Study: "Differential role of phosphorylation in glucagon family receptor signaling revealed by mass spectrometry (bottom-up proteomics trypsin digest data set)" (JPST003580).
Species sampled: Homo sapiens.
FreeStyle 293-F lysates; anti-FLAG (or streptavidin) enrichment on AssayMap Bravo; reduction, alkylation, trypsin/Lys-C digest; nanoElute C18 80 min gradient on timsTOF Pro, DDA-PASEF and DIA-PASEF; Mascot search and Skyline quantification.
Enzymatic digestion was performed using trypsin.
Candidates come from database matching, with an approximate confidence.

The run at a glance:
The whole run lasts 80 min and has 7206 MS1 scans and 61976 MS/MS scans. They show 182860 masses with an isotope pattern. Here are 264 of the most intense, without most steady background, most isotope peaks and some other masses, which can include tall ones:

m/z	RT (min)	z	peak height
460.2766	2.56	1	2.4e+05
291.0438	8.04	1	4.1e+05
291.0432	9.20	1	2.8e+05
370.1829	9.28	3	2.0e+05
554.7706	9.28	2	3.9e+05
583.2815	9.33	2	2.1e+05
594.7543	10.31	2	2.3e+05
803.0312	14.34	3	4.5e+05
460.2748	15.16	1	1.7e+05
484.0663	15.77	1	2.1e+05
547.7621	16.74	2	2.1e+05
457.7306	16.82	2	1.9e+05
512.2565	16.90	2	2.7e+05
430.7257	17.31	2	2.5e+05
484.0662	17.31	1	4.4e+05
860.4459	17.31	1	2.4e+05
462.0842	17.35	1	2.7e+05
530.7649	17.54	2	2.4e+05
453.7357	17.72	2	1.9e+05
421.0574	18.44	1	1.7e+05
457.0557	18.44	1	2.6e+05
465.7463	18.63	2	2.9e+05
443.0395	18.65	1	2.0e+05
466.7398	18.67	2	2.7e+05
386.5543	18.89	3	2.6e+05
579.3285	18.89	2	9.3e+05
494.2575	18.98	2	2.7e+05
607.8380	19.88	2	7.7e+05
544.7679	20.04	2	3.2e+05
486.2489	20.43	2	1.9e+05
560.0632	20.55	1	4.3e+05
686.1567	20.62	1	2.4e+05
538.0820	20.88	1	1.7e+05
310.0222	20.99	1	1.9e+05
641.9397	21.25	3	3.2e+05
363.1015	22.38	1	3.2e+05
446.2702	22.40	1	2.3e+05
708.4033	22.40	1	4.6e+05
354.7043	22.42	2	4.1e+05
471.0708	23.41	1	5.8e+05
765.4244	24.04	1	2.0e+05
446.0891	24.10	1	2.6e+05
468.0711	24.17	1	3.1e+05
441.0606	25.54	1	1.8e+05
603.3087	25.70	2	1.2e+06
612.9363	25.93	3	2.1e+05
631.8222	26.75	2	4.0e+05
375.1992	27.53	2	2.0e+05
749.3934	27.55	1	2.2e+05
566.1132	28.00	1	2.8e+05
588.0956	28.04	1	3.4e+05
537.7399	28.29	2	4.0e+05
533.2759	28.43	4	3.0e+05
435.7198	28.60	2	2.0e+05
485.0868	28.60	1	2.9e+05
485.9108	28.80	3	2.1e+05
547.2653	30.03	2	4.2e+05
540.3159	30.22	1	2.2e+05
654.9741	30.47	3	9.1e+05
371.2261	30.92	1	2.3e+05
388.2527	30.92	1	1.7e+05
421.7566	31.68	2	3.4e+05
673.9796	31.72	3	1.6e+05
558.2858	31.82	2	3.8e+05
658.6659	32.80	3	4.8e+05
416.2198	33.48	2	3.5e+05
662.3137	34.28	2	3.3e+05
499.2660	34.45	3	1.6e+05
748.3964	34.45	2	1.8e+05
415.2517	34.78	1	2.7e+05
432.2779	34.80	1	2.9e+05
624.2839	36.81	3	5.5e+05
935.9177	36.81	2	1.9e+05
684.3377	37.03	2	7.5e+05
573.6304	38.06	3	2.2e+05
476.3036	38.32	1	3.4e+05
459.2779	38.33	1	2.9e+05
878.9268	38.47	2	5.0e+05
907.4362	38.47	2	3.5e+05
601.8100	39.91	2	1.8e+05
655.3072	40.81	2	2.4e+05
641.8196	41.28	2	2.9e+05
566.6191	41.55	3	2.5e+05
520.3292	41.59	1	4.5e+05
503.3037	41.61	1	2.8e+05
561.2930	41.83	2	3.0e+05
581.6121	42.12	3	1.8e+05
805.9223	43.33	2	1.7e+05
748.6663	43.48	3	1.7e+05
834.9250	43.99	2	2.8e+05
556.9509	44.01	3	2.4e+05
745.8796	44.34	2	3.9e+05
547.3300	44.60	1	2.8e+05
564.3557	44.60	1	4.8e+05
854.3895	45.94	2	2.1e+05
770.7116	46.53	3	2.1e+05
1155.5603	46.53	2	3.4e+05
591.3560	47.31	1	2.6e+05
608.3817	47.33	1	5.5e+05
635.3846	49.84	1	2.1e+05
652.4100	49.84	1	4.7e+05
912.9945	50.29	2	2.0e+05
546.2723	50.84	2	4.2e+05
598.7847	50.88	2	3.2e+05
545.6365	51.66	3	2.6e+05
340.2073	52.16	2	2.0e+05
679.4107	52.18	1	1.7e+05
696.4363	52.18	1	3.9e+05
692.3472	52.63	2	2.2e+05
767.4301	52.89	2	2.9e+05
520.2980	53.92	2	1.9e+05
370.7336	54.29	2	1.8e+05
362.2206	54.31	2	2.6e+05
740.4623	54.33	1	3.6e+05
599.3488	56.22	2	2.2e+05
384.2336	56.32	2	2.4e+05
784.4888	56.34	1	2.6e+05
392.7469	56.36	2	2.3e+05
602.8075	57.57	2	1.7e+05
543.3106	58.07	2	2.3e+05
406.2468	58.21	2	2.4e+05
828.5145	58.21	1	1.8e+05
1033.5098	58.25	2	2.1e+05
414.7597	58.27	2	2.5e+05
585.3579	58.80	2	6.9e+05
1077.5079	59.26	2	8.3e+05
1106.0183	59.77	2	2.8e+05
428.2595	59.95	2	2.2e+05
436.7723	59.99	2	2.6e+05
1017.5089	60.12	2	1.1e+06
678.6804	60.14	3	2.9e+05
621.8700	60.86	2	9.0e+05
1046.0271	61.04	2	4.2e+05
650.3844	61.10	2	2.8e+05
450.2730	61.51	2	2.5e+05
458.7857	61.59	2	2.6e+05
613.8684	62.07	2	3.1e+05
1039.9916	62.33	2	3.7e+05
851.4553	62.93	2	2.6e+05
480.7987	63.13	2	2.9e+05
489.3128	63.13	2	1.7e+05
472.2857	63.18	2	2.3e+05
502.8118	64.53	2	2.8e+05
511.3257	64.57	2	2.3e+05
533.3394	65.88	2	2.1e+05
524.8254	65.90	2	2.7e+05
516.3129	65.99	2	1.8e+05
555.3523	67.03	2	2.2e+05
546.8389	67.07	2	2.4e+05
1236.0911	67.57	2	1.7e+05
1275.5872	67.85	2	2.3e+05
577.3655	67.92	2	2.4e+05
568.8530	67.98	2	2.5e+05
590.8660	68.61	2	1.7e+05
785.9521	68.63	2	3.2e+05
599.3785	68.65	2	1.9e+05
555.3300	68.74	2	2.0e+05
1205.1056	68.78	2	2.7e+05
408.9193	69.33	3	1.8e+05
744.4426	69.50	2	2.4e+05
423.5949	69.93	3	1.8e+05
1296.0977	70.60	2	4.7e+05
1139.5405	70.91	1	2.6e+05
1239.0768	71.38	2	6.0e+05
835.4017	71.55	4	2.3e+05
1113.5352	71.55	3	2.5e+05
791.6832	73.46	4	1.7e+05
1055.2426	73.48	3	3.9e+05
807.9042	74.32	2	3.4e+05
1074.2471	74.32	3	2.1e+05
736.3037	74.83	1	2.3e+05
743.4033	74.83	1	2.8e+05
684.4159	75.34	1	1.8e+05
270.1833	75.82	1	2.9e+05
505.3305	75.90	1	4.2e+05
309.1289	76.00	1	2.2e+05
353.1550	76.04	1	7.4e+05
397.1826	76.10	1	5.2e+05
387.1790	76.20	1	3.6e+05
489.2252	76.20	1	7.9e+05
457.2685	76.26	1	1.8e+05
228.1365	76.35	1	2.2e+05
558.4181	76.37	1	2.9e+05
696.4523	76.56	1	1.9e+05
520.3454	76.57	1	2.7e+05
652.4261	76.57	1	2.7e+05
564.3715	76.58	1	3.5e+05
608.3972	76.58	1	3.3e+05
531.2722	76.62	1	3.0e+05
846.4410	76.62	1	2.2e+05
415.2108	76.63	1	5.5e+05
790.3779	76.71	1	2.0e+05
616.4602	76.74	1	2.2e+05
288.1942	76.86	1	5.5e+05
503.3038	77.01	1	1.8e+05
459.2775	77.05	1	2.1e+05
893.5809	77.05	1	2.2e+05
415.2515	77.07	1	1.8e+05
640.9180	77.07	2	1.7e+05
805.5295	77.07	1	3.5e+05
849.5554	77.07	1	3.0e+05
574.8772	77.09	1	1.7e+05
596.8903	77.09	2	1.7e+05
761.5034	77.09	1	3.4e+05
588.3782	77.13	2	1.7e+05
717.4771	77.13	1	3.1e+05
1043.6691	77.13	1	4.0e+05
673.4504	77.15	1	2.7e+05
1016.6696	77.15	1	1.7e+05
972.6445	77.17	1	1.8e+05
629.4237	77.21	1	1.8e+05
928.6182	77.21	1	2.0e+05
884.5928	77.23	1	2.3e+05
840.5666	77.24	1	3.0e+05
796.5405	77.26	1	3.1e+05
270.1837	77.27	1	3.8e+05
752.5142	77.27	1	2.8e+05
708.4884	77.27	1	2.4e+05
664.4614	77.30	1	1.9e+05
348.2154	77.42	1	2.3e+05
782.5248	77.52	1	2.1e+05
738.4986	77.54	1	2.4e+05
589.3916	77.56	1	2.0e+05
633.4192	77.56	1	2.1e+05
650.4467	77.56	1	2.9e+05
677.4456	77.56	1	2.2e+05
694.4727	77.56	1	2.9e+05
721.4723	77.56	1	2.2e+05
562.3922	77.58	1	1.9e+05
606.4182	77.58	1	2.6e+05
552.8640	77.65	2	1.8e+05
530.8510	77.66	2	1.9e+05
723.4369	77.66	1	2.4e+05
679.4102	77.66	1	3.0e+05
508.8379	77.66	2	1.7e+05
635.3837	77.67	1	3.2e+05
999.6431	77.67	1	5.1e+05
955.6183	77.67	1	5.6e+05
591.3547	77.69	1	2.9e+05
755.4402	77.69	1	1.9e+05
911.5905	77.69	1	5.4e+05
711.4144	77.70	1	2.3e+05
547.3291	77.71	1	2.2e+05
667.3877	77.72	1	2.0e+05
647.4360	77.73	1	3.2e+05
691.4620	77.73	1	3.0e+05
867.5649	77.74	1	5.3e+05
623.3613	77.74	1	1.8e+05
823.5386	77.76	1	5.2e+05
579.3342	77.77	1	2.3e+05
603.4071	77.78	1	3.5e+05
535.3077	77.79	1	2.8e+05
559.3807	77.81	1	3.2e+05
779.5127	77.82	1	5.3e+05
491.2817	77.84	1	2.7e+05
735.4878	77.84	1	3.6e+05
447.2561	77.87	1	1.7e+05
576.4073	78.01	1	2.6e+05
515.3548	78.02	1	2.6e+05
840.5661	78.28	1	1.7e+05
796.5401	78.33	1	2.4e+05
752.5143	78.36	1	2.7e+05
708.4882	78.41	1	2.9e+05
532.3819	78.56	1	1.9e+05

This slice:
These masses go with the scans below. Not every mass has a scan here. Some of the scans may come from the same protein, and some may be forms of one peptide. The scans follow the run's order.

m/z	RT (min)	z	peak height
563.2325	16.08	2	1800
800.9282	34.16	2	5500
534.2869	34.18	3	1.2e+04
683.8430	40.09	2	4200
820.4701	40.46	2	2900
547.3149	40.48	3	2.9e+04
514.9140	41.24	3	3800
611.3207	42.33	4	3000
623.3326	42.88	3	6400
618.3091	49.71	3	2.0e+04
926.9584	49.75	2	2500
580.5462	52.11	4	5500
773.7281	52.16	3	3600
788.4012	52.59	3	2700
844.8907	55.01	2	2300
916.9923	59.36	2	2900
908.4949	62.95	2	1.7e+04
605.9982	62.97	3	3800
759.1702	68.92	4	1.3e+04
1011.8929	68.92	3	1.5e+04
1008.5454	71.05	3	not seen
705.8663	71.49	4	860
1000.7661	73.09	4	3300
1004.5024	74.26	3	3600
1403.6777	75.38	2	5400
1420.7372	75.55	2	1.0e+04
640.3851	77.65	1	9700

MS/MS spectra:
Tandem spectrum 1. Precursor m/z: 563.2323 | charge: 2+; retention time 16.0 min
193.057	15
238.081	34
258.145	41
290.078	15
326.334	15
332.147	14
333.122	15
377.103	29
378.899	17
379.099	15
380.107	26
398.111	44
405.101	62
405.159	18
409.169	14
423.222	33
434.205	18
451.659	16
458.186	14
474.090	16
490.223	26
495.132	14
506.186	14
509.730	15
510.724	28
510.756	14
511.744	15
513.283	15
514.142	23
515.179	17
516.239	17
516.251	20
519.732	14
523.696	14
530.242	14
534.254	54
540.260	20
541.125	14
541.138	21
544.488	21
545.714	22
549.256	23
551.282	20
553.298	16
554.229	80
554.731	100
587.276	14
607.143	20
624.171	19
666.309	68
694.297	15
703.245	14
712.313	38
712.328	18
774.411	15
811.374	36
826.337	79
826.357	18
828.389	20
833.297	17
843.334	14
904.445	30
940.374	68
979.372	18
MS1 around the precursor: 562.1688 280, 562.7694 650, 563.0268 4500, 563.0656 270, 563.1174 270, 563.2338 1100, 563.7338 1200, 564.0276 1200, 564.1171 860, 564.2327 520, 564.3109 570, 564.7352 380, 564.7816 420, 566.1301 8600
Labelled peaks: 258.145 y2-H2O; 405.159 y6-NH3^2; 423.222 y3; 534.254 y4-NH3; 551.282 y4; 554.229 precursor-H2O^2; 554.731 precursor-H2O^2 13C; 666.309 y5; 703.245 b5; 826.337 y6; 833.297 b6-NH3; 940.374 y7
Interpretation: [+57.0215]-QNC[+57.0215]DQFEK, probability 90%
Protein: Albumin (ALB, P02769, Bos taurus), a common contaminant

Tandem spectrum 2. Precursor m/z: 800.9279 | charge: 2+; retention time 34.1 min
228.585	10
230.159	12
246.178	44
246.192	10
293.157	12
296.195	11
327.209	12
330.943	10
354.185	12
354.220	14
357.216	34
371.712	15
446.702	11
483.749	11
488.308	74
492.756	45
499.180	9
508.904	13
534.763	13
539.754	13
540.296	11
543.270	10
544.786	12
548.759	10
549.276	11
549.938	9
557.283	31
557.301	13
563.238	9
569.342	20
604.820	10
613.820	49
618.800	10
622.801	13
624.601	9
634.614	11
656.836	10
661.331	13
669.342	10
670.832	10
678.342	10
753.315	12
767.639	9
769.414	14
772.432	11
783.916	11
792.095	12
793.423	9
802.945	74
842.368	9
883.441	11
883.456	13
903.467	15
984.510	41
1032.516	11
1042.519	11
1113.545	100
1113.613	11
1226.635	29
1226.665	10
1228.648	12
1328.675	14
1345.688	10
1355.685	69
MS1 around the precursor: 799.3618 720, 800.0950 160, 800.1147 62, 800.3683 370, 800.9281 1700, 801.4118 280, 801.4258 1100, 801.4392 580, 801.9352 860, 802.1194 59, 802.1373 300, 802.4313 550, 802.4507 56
Labelled peaks: 246.178 y2; 327.209 b3; 357.216 y3-H2O; 483.749 b9-H2O^2; 488.308 y4; 492.756 b9^2; 548.759 b10-NH3^2; 557.283 b10^2; 569.342 b5; 604.820 b11-H2O^2; 613.820 b11^2; 669.342 b12-H2O^2; 678.342 b12^2; 769.414 b7; 883.456 b8; 903.467 y8; 984.510 b9; 1032.516 y9; 1113.545 b10; 1226.635 b11; 1328.675 y12-NH3; 1345.688 y12; 1355.685 b12
Interpretation: VRALEEANTELEVK, probability 99%
Protein: Keratin, type I cytoskeletal 17 (KRT17, Q04695) (or a close relative), a common contaminant

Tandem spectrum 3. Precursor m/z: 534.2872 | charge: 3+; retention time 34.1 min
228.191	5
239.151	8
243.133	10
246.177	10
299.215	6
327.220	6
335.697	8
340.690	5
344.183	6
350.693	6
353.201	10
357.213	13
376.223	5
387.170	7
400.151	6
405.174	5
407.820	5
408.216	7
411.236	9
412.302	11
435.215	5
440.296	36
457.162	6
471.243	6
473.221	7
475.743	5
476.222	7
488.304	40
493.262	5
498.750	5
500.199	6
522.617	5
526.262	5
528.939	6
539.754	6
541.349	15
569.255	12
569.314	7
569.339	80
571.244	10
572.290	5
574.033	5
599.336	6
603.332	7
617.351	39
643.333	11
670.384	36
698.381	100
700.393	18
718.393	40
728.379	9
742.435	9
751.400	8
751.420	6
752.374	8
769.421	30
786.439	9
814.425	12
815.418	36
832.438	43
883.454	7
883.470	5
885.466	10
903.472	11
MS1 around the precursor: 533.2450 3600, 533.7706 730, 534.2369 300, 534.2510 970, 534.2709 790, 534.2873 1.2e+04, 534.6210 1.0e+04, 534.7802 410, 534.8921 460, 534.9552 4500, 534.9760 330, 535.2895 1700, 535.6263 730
The same neutral mass as scan 2, in a different charge state and at about the same time. Recurring here: that scan's b5, b7, b8, y2, y4 and y8.
Labelled peaks: 239.151 b2-NH3; 243.133 internal LE; 246.177 y2; 299.215 a3; 327.220 b3; 340.690 b6-H2O^2; 344.183 internal TEL; 350.693 y6-H2O^2; 357.213 y3-H2O; 408.216 y7-NH3^2; 412.302 a4; 440.296 b4; 471.243 internal ELEV; 473.221 internal TELE; 488.304 y4; 569.339 b5; 572.290 y10-H2O^2; 599.336 y5-H2O; 617.351 y5; 670.384 a6; 698.381 b6; 700.393 y6-H2O; 718.393 y6; 751.400 y13^2; 751.420 b7-H2O; 769.421 b7; 814.425 y7-H2O; 815.418 y7-NH3; 832.438 y7; 883.470 b8; 885.466 y8-H2O; 903.472 y8
Interpretation: VRALEEANTELEVK, probability 99%
Protein: Keratin, type I cytoskeletal 17 (KRT17, Q04695) (or a close relative), a common contaminant

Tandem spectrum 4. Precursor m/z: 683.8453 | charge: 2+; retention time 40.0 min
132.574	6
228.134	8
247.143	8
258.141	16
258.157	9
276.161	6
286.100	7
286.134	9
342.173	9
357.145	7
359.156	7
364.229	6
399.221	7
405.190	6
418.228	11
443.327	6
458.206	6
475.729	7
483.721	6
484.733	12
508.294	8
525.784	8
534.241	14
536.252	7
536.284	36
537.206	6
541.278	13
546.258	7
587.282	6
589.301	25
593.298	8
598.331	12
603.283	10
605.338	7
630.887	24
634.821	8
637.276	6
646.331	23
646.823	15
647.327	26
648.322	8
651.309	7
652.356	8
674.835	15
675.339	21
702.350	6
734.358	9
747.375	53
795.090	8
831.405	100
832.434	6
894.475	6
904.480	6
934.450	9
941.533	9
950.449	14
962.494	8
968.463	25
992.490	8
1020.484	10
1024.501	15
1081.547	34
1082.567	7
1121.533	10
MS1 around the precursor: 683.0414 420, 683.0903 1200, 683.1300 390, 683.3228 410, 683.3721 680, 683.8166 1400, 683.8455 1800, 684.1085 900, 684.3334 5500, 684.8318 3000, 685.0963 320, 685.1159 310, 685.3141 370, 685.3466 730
Labelled peaks: 258.141 a2; 276.161 y2; 286.134 b2; 399.221 b3; 405.190 y3; 475.729 y8-H2O^2; 484.733 y8^2; 534.241 y4; 536.284 b4; 541.278 y9^2; 589.301 y10-NH3^2; 647.327 y5; 674.835 precursor-H2O^2; 675.339 precursor-NH3^2; 702.350 b6-H2O; 734.358 y6; 831.405 y7; 950.449 y8-H2O; 962.494 b8; 968.463 y8; 1081.547 y9
Interpretation: [+57.0215]-DLLHPSLEEEK, probability 70%
Protein: Ribosomal protein eS27-like (RPS27L, Q71UM5), if the peptide is right

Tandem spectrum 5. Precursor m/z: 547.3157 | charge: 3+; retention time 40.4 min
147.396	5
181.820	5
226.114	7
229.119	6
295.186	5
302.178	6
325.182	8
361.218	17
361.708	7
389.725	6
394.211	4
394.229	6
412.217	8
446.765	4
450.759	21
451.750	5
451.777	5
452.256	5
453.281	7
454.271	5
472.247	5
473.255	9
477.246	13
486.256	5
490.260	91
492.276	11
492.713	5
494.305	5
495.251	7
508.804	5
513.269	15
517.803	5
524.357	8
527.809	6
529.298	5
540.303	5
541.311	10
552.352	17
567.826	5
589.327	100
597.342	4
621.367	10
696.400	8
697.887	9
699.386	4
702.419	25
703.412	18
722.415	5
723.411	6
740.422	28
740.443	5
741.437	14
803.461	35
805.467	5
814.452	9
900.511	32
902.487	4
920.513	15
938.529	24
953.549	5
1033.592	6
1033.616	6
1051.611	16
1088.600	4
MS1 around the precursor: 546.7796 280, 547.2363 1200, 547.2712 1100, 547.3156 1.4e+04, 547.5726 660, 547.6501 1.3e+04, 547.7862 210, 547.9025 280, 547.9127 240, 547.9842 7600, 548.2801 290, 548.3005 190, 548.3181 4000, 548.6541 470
Labelled peaks: 229.119 internal VE; 361.218 y3; 361.708 b7-H2O^2; 412.217 internal PQVS; 450.759 y8^2; 453.281 b4; 472.247 y4-H2O; 490.260 y4; 492.276 y9-H2O^2; 517.803 b10-NH3^2; 524.357 a5; 540.303 internal PTLVE; 541.311 precursor-H2O^3; 552.352 b5; 589.327 y5; 621.367 b6-H2O; 697.887 y13-H2O^2; 702.419 y6; 722.415 b7-H2O; 723.411 b7-NH3; 740.422 b7; 803.461 y7; 900.511 y8; 920.513 b9-H2O; 938.529 b9; 1051.611 b10; 1088.600 y10
Interpretation: KVPQVSTPTLVEVSR, probability 99%
Protein: Albumin (ALB, P02769, Bos taurus), a common contaminant

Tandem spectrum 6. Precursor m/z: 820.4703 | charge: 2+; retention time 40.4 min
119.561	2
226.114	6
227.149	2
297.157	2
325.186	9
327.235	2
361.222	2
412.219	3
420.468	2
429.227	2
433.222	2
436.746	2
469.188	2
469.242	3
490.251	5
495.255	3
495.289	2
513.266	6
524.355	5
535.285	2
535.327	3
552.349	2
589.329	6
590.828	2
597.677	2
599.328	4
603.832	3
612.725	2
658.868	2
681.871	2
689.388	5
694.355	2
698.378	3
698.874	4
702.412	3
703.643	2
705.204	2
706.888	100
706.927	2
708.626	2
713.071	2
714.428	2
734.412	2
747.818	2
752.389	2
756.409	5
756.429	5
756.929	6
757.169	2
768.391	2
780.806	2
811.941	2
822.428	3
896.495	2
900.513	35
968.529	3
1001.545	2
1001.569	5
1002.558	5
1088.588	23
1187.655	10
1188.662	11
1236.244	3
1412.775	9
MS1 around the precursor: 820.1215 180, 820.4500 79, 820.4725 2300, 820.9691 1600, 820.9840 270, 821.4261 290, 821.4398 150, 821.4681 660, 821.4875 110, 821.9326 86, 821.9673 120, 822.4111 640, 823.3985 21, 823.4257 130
Same neutral mass as scan 5, at another charge and at about the same time. Shared peaks include that scan's b5, y3, y5, y6, y8 and y10.
Labelled peaks: 325.186 internal VPQ; 361.222 y3; 412.219 internal PQVS; 513.266 internal PQVST; 524.355 a5; 535.327 b5-NH3; 552.349 b5; 589.329 y5; 698.378 y13-NH3^2; 698.874 y13-NH3^2 13C; 702.412 y6; 706.888 y13^2; 756.429 y14^2; 756.929 y14^2 13C; 900.513 y8; 1001.569 y9; 1088.588 y10; 1187.655 y11; 1188.662 y11 13C; 1412.775 y13
Interpretation: KVPQVSTPTLVEVSR, probability 99%
Protein: Albumin (ALB, P02769, Bos taurus), a common contaminant

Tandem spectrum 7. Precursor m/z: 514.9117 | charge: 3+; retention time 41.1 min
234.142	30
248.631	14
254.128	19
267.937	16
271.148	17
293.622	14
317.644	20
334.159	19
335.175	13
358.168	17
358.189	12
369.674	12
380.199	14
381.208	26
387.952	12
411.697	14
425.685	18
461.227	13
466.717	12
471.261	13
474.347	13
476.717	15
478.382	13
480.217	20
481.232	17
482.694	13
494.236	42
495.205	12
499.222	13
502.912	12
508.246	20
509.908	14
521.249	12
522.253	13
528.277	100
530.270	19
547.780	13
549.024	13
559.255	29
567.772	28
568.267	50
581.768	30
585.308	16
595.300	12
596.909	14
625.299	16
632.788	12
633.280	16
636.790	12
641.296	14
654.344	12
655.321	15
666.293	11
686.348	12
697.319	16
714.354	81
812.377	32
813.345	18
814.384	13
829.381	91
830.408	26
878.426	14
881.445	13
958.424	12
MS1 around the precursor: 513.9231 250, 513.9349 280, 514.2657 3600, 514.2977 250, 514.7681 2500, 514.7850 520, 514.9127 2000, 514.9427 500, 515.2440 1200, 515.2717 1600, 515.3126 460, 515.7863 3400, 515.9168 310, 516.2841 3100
Labelled peaks: 234.142 y2; 248.631 b4-H2O^2; 254.128 b2-NH3; 271.148 b2; 381.208 y3; 471.261 internal RKDA; 499.222 b8-H2O^2; 528.277 y4; 581.768 b9^2; 585.308 b5; 636.790 y10^2; 686.348 a6; 697.319 b6-NH3; 714.354 b6; 812.377 y6-NH3; 829.381 b7; 958.424 y7
Interpretation: NRKDAEDWFFSK, probability 99%
Protein: Keratin, type I cytoskeletal 17 (KRT17, Q04695) (or a close relative), a common contaminant

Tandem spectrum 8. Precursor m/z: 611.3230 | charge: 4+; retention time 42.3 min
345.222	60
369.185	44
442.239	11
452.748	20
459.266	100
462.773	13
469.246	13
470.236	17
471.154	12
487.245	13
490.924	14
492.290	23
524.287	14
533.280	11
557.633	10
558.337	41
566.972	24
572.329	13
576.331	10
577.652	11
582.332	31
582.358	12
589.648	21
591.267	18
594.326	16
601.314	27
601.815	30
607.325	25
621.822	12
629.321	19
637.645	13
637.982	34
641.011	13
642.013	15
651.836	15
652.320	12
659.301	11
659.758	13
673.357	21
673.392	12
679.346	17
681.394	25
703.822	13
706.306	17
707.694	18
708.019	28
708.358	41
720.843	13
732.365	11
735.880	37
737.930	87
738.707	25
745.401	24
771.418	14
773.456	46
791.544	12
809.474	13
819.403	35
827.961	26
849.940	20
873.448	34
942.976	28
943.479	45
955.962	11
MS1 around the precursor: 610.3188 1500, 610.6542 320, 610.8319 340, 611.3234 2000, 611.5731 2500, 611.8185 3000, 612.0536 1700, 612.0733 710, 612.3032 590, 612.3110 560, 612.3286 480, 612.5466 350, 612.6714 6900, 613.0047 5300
Labelled peaks: 345.222 y3; 442.239 y4-NH3; 459.266 y4; 490.924 b12^3; 558.337 y5; 566.972 b14^3; 601.314 y11^2; 601.815 y11^2 13C; 641.011 y17^3; 673.357 y6; 735.880 b12^2; 771.418 y14^2; 827.961 y15^2; 849.940 b14^2; 873.448 y8; 942.976 b16^2; 943.479 b16^2 13C
Interpretation: TKYEHELALRQTVEADVNGLR, probability 99%
Protein: Keratin, type I cytoskeletal 16 (KRT16, P08779) (or a close relative), a common contaminant

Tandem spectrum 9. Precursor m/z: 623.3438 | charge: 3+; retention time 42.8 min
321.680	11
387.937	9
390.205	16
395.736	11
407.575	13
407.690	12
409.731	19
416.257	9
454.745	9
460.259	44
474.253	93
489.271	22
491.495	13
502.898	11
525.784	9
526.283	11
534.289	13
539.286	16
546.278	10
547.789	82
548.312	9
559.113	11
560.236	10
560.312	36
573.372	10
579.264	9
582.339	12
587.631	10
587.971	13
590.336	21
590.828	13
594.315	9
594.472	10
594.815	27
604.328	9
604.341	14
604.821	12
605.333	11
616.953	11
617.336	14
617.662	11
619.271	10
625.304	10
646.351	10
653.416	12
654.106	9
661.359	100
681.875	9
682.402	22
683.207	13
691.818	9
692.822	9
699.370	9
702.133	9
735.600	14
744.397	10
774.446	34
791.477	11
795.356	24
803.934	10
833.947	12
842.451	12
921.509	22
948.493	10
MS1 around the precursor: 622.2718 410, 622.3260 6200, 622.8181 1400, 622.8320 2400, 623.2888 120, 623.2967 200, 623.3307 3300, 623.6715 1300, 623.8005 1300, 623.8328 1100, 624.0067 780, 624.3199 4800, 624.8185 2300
Labelled peaks: 390.205 y3; 409.731 b7^2; 474.253 b8^2; 489.271 y4; 525.784 y9^2; 526.283 y9^2 13C; 539.286 b9-NH3^2; 547.789 b9^2; 560.312 y5; 594.315 y10^2; 604.328 b10^2; 617.336 precursor-H2O^3; 617.662 precursor-NH3^3; 646.351 b11-NH3^2; 661.359 y6; 699.370 y12^2; 774.446 y7; 803.934 b14^2; 921.509 y8
Interpretation: SVQRPLHEFITAVQSR, probability 99%
Protein: Condensin-2 complex subunit G2 (NCAPG2, Q86XI2)

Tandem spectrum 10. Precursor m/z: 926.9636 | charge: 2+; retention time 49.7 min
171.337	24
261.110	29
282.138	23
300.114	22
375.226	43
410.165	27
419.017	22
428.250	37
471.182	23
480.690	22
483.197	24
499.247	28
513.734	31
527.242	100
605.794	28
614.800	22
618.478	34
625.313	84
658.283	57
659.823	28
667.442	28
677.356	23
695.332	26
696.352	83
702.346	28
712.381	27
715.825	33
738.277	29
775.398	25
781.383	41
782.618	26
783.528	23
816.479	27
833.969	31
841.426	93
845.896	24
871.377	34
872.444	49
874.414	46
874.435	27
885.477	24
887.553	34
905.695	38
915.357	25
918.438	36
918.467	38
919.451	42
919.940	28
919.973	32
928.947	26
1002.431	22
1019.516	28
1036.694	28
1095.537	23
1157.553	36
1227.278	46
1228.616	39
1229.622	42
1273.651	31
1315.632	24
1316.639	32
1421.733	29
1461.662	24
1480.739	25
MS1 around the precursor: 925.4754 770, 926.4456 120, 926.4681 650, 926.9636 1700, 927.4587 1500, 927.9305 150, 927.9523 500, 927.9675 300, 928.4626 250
Labelled peaks: 375.226 y3; 513.734 b9-H2O^2; 605.794 b11-H2O^2; 614.800 b11^2; 625.313 y5; 696.352 y6; 775.398 y13^2; 918.438 precursor-NH3^2; 1157.553 b10; 1228.616 b11; 1229.622 b11 13C; 1315.632 b12; 1316.639 b12 13C; 1421.733 y12; 1461.662 b13-NH3
Interpretation: ATMQNLNDRLASYLDK, probability 90%
Protein: Keratin, type I cytoskeletal 17 (KRT17, Q04695) (or a close relative), a common contaminant

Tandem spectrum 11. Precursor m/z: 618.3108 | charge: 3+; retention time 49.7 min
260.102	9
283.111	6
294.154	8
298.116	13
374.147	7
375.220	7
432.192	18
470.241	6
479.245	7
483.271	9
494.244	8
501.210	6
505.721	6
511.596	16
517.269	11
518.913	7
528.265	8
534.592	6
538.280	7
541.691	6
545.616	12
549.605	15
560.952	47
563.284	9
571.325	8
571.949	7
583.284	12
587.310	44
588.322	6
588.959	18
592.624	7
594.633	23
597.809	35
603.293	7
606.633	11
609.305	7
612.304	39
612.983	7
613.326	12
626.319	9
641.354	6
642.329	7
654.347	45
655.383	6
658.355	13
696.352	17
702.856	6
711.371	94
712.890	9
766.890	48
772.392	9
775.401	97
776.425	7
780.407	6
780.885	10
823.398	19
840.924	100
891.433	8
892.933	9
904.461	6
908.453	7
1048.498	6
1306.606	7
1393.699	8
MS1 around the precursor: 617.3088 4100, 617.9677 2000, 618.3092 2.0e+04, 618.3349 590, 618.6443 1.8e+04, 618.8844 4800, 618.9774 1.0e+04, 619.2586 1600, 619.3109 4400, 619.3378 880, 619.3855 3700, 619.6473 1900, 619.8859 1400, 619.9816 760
The same neutral mass as scan 10, at another charge and at about the same time. Recurring here: scan 10's y3, y6 and y13^2.
Labelled peaks: 374.147 internal MQN; 375.220 y3; 432.192 b4; 483.271 y8^2; 517.269 y13^3; 538.280 y4; 594.633 y15^3; 597.809 y10^2; 612.304 precursor-H2O^3; 654.347 y11^2; 696.352 y6; 702.856 y12-NH3^2; 711.371 y12^2; 766.890 y13-NH3^2; 775.401 y13^2; 840.924 y14^2; 891.433 y15^2
Interpretation: ATMQNLNDRLASYLDK, probability 99%
Protein: Keratin, type I cytoskeletal 17 (KRT17, Q04695) (or a close relative), a common contaminant

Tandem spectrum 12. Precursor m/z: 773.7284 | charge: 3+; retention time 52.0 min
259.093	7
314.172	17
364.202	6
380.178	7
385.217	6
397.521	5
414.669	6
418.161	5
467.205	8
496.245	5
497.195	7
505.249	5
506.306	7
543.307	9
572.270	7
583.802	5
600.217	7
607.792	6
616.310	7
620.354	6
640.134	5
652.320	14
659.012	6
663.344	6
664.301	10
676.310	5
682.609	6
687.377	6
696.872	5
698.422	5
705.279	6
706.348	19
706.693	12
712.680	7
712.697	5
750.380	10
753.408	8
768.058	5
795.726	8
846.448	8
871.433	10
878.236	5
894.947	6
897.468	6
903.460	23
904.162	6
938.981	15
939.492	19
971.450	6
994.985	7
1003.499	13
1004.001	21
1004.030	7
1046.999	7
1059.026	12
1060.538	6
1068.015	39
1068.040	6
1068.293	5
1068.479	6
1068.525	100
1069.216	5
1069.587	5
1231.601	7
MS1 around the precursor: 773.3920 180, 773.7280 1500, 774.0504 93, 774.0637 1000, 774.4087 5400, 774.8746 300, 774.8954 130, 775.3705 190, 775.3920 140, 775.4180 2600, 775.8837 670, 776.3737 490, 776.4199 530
Labelled peaks: 314.172 b3; 385.217 internal IRD; 496.245 b5-H2O; 652.320 y4; 696.872 y10^2; 753.408 y11^2; 768.058 precursor-NH3^3; 846.448 y13^2; 894.947 y14-NH3^2; 903.460 y14^2; 938.981 y15^2; 994.985 y16-NH3^2; 1003.499 y16^2; 1004.001 y16^2 13C; 1059.026 y17-H2O^2; 1068.040 y17^2
Interpretation: ALEEANADLEVKIRDWYQR, probability 90%
Protein: Keratin, type I cytoskeletal 16 (KRT16, P08779) (or a close relative), a common contaminant

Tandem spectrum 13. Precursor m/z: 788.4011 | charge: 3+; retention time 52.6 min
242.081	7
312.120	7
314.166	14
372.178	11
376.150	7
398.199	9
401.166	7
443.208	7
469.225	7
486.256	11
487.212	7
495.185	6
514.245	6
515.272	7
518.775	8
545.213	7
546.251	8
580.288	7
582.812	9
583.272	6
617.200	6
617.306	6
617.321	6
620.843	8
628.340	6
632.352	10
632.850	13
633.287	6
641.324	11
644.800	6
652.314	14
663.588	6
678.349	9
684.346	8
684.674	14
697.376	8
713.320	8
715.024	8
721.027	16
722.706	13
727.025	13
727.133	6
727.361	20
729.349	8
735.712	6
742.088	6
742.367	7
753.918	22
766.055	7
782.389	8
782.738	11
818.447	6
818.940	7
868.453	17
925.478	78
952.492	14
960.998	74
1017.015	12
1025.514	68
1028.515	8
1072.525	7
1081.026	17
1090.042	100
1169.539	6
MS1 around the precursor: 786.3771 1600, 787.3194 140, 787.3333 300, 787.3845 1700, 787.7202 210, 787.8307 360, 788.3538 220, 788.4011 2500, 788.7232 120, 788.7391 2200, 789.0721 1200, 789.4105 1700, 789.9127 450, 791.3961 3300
Labelled peaks: 314.166 b3; 443.208 b4; 514.245 b5; 518.775 y7^2; 582.812 y8^2; 632.352 y9^2; 632.850 y9^2 13C; 652.314 y4; 727.025 y17^3; 727.361 y17^3 13C; 729.349 b7; 782.389 precursor-H2O^3; 782.738 precursor-NH3^3; 868.453 y13^2; 925.478 y14^2; 952.492 y15-NH3^2; 960.998 y15^2; 1017.015 y16-NH3^2; 1025.514 y16^2; 1081.026 y17-H2O^2; 1090.042 y17^2
Interpretation: ALEEANTELEVKIRDWYQR, probability 99%
Protein: Keratin, type I cytoskeletal 17 (KRT17, Q04695) (or a close relative), a common contaminant

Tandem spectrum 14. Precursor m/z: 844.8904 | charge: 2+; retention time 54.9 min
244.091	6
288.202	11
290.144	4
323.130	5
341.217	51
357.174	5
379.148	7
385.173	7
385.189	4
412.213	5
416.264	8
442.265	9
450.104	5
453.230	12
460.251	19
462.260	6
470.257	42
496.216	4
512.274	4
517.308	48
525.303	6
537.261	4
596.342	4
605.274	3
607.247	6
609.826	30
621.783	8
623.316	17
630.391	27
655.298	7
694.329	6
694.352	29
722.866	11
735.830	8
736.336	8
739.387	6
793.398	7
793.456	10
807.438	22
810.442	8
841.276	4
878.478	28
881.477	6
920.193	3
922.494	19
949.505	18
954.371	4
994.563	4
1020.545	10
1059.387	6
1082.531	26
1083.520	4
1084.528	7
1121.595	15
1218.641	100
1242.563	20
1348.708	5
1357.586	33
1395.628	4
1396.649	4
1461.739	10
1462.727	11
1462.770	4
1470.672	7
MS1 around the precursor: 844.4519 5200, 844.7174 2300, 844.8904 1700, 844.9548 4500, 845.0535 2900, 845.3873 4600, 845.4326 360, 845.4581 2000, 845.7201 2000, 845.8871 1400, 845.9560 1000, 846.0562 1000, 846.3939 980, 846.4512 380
Labelled peaks: 288.202 y2; 416.264 y3; 517.308 y4; 607.247 b5; 621.783 y9^2; 630.391 y5; 735.830 y11^2; 736.336 y11^2 13C; 793.456 y6; 922.494 y7; 1059.387 b8; 1082.531 y8; 1242.563 y9; 1357.586 y10; 1470.672 y11
Interpretation: AFLDC[+57.0215]C[+57.0215]EYITQLR, probability 99%
Protein: Complement C3 (C3, Q2UVX4, Bos taurus), a common contaminant
Probably co-isolated: IINEPTAAAIAYGLDR (2+), giving 290.144 y2; 341.217 b3; 460.251 y4; 470.257 b4; 623.316 y5; 694.352 y6; 807.438 y7; 878.478 y8; 881.477 b9; 949.505 y9; 1020.545 y10; 1121.595 y11; 1218.641 y12; 1461.739 y14

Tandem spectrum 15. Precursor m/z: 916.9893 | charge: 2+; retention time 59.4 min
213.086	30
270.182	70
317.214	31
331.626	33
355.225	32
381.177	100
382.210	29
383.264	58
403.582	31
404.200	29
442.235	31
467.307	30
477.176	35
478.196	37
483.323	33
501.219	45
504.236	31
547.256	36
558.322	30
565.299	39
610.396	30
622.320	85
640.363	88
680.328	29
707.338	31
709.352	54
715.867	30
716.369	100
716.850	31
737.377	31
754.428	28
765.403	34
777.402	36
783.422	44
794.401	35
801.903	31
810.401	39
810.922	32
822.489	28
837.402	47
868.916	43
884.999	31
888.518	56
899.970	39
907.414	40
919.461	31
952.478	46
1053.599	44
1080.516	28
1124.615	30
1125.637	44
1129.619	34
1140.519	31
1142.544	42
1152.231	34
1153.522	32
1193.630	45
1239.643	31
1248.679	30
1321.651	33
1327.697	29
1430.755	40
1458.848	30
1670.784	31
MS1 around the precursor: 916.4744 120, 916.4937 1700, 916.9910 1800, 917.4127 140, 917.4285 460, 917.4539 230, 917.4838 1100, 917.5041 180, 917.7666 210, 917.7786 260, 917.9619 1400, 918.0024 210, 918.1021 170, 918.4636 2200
Labelled peaks: 381.177 y3; 558.322 y5-CH4SO; 622.320 y5; 640.363 b6; 709.352 y6; 737.377 y13-H2O^2; 801.903 y14-NH3^2; 810.401 y14^2; 837.402 y7; 1193.630 b11-NH3; 1321.651 y11
Interpretation: VLQGLEIELQSQLSM[+15.9949]K as its M+1 isotope, probability 60%
Protein: Keratin, type I cytoskeletal 16 (KRT16, P08779) (or a close relative), a common contaminant, if the peptide is right

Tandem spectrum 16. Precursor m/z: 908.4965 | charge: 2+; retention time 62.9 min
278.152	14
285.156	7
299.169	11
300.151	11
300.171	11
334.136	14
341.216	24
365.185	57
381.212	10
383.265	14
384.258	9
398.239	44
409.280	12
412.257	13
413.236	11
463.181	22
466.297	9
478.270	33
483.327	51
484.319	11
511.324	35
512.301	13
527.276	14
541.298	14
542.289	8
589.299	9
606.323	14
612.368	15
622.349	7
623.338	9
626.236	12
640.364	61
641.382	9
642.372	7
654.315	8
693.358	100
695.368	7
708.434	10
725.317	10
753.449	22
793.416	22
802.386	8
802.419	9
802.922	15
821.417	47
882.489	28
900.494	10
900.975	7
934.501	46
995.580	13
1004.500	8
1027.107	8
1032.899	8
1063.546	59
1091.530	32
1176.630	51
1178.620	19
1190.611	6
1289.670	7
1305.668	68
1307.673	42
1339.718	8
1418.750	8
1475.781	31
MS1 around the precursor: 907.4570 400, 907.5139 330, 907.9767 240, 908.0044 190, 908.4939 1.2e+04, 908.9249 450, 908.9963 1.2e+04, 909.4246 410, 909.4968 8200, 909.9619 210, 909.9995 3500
Labelled peaks: 278.152 y2; 299.169 internal LQG; 341.216 b3; 365.185 y3; 381.212 b4-NH3; 398.239 b4; 412.257 internal LQGL; 413.236 internal GLEI; 478.270 y4; 483.327 a5; 511.324 b5; 589.299 y5-NH3; 606.323 y5; 612.368 a6; 622.349 b6-H2O; 623.338 b6-NH3; 640.364 b6; 693.358 y6; 753.449 b7; 793.416 y14-H2O^2; 802.419 y14^2; 802.922 y14^2 13C; 821.417 y7; 882.489 b8; 934.501 y8; 995.580 b9; 1063.546 y9; 1176.630 y10; 1305.668 y11; 1418.750 y12; 1475.781 y13
Interpretation: VLQGLEIELQSQLSMK, probability 99%
Protein: Keratin, type I cytoskeletal 16 (KRT16, P08779) (or a close relative), a common contaminant

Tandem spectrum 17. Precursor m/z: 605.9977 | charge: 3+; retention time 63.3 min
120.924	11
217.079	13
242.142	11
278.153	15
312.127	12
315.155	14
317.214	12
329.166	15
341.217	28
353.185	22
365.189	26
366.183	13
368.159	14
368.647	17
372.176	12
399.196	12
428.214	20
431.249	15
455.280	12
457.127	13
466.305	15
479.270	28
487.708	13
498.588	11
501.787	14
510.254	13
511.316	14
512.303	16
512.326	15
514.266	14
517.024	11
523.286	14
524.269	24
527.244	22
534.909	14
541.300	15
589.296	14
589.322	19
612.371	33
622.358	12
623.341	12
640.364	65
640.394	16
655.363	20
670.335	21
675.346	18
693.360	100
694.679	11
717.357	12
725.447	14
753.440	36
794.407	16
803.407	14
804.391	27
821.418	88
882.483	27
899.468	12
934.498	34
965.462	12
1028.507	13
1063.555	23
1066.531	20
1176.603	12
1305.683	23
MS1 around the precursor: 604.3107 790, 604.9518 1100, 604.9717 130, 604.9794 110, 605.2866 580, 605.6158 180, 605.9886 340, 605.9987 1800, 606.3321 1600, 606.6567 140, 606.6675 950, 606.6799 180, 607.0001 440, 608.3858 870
Same neutral mass as scan 16, at another charge and at about the same time. The peaks in common include that scan's b8, y2, y3, y6, y7, y8, y9 and y11.
Labelled peaks: 278.153 y2; 341.217 b3; 365.189 y3; 372.176 internal EIE; 428.214 internal QGLE; 511.316 b5; 589.296 y5-NH3; 612.371 a6; 622.358 b6-H2O; 623.341 b6-NH3; 640.364 b6; 675.346 y6-H2O; 693.360 y6; 753.440 b7; 803.407 y7-H2O; 804.391 y7-NH3; 821.418 y7; 882.483 b8; 934.498 y8; 1063.555 y9; 1305.683 y11
Interpretation: VLQGLEIELQSQLSMK, probability 99%
Protein: Keratin, type I cytoskeletal 16 (KRT16, P08779) (or a close relative), a common contaminant

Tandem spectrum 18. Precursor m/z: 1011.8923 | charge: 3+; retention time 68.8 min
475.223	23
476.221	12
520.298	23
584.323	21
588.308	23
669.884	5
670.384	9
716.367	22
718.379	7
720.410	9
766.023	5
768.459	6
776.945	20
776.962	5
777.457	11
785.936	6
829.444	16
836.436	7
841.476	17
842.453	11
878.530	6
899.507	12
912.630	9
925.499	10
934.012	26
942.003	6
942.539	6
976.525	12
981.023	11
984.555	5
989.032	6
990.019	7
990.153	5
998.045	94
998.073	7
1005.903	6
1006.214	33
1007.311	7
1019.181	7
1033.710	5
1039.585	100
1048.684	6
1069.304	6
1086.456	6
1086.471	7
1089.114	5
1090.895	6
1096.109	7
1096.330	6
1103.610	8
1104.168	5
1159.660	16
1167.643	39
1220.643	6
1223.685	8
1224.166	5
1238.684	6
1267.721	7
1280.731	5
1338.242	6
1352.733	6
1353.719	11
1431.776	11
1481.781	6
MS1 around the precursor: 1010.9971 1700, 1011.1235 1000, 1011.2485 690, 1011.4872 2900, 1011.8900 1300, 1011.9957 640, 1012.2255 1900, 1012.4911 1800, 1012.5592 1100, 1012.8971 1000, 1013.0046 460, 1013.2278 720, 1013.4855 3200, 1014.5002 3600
Labelled peaks: 475.223 y4; 520.298 y9^2; 584.323 y10^2; 588.308 y5; 669.884 b12^2; 716.367 y6; 720.410 b13^2; 768.459 b14-NH3^2; 776.962 b14^2; 829.444 y7; 841.476 b15^2; 842.453 b7; 925.499 y8-NH3; 934.012 b17^2; 942.539 y8; 989.032 b18-H2O^2; 998.045 b18^2; 1005.903 precursor-H2O^3; 1006.214 precursor-NH3^3; 1039.585 y9; 1159.660 b21^2; 1167.643 y10; 1223.685 b22^2; 1238.684 y11; 1267.721 b11; 1352.733 y12; 1481.781 y13
Interpretation: TIEDLRNKIIAATIENAQPILQIDNAR, probability 99%
Protein: Keratin, type I cytoskeletal 16 (KRT16, P08779) (or a close relative), a common contaminant

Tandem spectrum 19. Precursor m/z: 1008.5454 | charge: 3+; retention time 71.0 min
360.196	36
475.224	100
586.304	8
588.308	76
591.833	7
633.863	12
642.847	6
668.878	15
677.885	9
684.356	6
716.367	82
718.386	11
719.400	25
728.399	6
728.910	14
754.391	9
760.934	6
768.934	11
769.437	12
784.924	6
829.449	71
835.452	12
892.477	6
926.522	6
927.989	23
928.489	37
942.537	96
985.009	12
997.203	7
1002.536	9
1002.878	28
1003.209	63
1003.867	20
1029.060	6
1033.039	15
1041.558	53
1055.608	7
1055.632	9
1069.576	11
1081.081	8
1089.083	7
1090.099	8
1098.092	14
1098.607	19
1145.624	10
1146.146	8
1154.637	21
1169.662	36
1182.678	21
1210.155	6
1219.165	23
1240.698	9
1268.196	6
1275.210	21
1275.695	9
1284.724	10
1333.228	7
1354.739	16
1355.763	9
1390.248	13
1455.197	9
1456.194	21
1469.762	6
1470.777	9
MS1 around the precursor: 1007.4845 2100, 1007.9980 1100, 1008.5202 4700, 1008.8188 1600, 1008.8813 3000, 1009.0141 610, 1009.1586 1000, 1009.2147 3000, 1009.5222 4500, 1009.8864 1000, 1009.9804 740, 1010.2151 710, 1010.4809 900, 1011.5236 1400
Labelled peaks: 360.196 y3; 475.224 y4; 586.304 b5; 588.308 y5; 591.833 b10^2; 633.863 b11-NH3^2; 668.878 b12-H2O^2; 677.885 b12^2; 716.367 y6; 719.400 b13-H2O^2; 728.399 b13^2; 768.934 b14-H2O^2; 769.437 b14-NH3^2; 784.924 y14^2; 829.449 y7; 835.452 b15^2; 892.477 b16^2; 927.989 b17^2; 928.489 b17^2 13C; 942.537 y8; 985.009 b18^2; 1002.536 precursor-H2O^3; 1002.878 precursor-NH3^3; 1003.209 precursor-NH3^3 13C; 1033.039 b19-NH3^2; 1041.558 b19^2; 1055.632 y9; 1069.576 b9; 1089.083 b20-H2O^2; 1090.099 y20-NH3^2; 1098.092 b20^2; 1098.607 y20^2; 1145.624 b21-H2O^2; 1146.146 b21-NH3^2; 1154.637 b21^2; 1169.662 y10; 1182.678 b10; 1210.155 b22-NH3^2; 1240.698 y11; 1275.210 b23^2; 1354.739 b12; 1469.762 y13; 1470.777 y13 13C
Interpretation: TIEELQNKILTATVDNANILLQIDNAR, probability 99%
Protein: Keratin, type I cytoskeletal 17 (KRT17, Q04695) (or a close relative), a common contaminant

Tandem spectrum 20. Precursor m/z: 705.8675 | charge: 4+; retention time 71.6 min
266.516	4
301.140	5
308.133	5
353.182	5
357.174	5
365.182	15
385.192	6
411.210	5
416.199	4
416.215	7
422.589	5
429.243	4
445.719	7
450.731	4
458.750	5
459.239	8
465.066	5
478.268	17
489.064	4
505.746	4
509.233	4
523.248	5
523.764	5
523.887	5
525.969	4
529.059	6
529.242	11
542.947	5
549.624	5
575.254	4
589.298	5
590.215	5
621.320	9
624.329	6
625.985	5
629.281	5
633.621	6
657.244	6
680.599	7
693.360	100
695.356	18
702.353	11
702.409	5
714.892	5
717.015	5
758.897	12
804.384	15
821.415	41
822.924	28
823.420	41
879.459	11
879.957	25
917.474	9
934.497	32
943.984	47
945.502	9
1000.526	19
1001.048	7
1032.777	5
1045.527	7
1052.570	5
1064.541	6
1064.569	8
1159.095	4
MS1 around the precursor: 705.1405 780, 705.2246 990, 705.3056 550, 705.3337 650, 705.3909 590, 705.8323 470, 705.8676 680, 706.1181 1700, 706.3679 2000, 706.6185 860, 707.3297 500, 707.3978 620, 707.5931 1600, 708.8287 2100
Labelled peaks: 365.182 y3; 411.210 y7^2; 416.215 internal SQLS; 458.750 y8-H2O^2; 459.239 y8-NH3^2; 478.268 y4; 523.764 y9-NH3^2; 589.298 y5-NH3; 693.360 y6; 804.384 y7-NH3; 821.415 y7; 822.924 b14^2; 823.420 b14^2 13C; 879.459 b15^2; 917.474 y8-NH3; 934.497 y8; 943.984 b16^2; 1000.526 b17^2; 1045.527 y9-H2O; 1064.569 b18^2
Interpretation: SEISELRRTMQALEIELQSQLSMK, probability 90%
Protein: Keratin, type I cytoskeletal 17 (KRT17, Q04695) (or a close relative), a common contaminant

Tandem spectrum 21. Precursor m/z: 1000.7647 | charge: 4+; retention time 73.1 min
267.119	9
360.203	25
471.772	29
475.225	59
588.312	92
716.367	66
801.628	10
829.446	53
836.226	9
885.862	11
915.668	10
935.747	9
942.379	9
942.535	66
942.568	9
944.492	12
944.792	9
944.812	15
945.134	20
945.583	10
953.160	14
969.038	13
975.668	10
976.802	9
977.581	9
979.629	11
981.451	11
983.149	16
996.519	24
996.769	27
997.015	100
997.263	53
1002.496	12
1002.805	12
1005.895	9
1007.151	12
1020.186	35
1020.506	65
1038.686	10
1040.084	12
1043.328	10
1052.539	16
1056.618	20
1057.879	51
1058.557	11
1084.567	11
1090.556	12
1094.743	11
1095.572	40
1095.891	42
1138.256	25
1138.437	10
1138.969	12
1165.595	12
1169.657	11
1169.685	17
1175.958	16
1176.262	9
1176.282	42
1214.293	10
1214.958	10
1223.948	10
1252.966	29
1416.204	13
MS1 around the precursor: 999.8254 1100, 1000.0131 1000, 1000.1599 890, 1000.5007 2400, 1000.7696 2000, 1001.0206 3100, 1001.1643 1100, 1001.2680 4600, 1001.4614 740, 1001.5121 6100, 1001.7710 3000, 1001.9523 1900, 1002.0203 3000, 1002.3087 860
Labelled peaks: 360.203 y3; 471.772 y8^2; 475.225 y4; 588.312 y5; 716.367 y6; 829.446 y7; 942.535 y8; 969.038 y18-H2O^2; 1165.595 b19^2; 1169.657 y10
Interpretation: DYSQYYRTIEELQNKILTATVDNANILLQIDNAR as its M+1 isotope, probability 35% or DYSQYYRTIEELQNKILTATVDN[+0.9840]ANILLQIDNAR, probability 15%
Deamidation and a 13C precursor both add about 1 Da.
Protein: Keratin, type I cytoskeletal 17 (KRT17, Q04695) (or a close relative), a common contaminant, if the peptide is right

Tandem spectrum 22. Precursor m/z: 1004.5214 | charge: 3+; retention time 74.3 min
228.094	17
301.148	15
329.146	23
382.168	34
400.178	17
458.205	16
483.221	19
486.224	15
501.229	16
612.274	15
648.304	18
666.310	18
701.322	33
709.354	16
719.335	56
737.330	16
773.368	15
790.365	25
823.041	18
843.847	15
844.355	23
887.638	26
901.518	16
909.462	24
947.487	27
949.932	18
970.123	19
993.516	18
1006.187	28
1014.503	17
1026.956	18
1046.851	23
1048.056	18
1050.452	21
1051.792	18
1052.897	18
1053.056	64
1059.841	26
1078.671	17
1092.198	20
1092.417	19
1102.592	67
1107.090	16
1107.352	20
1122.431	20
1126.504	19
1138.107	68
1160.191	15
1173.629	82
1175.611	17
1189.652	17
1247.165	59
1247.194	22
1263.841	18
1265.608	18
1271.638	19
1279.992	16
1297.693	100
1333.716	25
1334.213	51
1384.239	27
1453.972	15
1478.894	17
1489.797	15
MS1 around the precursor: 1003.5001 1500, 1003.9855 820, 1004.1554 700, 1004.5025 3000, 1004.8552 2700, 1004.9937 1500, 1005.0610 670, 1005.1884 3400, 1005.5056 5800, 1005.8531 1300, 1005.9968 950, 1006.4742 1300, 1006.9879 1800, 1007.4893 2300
Labelled peaks: 228.094 b3-H2O; 329.146 b4-H2O; 400.178 b5-H2O; 458.205 internal WDGV; 501.229 b6-H2O; 648.304 b7-H2O; 666.310 b7; 719.335 b8-H2O; 790.365 b9-H2O; 1053.056 y17^2; 1102.592 y9; 1138.107 y19^2; 1173.629 y20^2; 1247.165 y21^2; 1297.693 y22^2
Interpretation: GSTTATFAAVVLYVENERWDGVPFILR, probability 60%
Protein: Glucose-6-phosphate 1-dehydrogenase (G6PD, P11413), if the peptide is right

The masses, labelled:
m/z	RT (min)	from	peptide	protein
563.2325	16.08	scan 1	[+57.0215]-QNC[+57.0215]DQFEK	ALB of Bos taurus, a contaminant
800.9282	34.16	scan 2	VRALEEANTELEVK	KRT17 (or a close relative), a contaminant
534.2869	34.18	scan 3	VRALEEANTELEVK	KRT17 (or a close relative), a contaminant
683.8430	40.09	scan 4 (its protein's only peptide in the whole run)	[+57.0215]-DLLHPSLEEEK (uncertain)	RPS27L, if the peptide is right (rests on one peptide)
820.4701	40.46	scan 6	KVPQVSTPTLVEVSR	ALB of Bos taurus, a contaminant
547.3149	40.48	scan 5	KVPQVSTPTLVEVSR	ALB of Bos taurus, a contaminant
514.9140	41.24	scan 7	NRKDAEDWFFSK	KRT17 (or a close relative), a contaminant
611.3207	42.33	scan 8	TKYEHELALRQTVEADVNGLR	KRT16 (or a close relative), a contaminant
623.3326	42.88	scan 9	SVQRPLHEFITAVQSR	NCAPG2
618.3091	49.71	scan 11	ATMQNLNDRLASYLDK	KRT17 (or a close relative), a contaminant
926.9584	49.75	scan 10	ATMQNLNDRLASYLDK	KRT17 (or a close relative), a contaminant
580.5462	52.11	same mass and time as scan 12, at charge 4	ALEEANADLEVKIRDWYQR	KRT16 (or a close relative), a contaminant
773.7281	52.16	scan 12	ALEEANADLEVKIRDWYQR	KRT16 (or a close relative), a contaminant
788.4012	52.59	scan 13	ALEEANTELEVKIRDWYQR	KRT17 (or a close relative), a contaminant
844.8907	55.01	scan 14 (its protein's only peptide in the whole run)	AFLDC[+57.0215]C[+57.0215]EYITQLR	C3 of Bos taurus, a contaminant (rests on one peptide)
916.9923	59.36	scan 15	VLQGLEIELQSQLSM[+15.9949]K as its M+1 isotope (uncertain)	KRT16 (or a close relative), a contaminant, if the peptide is right
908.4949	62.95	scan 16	VLQGLEIELQSQLSMK	KRT16 (or a close relative), a contaminant
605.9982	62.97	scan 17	VLQGLEIELQSQLSMK	KRT16 (or a close relative), a contaminant
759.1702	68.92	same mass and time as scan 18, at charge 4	TIEDLRNKIIAATIENAQPILQIDNAR	KRT16 (or a close relative), a contaminant
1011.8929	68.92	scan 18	TIEDLRNKIIAATIENAQPILQIDNAR	KRT16 (or a close relative), a contaminant
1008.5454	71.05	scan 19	TIEELQNKILTATVDNANILLQIDNAR	KRT17 (or a close relative), a contaminant
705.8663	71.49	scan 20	SEISELRRTMQALEIELQSQLSMK	KRT17 (or a close relative), a contaminant
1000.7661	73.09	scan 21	DYSQYYRTIEELQNKILTATVDNANILLQIDNAR as its M+1 isotope (only a guess)	KRT17 (or a close relative), a contaminant, if the peptide is right
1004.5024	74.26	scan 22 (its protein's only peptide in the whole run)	GSTTATFAAVVLYVENERWDGVPFILR (uncertain)	G6PD, if the peptide is right (rests on one peptide)
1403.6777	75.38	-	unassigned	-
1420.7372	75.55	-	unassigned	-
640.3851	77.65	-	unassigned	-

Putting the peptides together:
- Scans 1, 5 and 6: 2 peptides of Albumin (ALB, P02769, Bos taurus), a common contaminant. These scans cover residues 413-420 and 437-451 of its 607 residues.
- Scans 2, 3, 7, 10, 11, 13, 19 and 20: 6 peptides of Keratin, type I cytoskeletal 17 (KRT17, Q04695), a common contaminant. These scans cover residues 86-122, 137-163, 267-278 and 298-321 of its 432 residues. Scan 21 may belong here too.
- Scans 8, 12, 16, 17 and 18: 4 peptides of Keratin, type I cytoskeletal 16 (KRT16, P08779), a common contaminant. These scans cover residues 137-155, 170-196, 204-224 and 339-354 of its 473 residues. 1 of the peptides could also come from a close relative. Scan 15 may belong here too.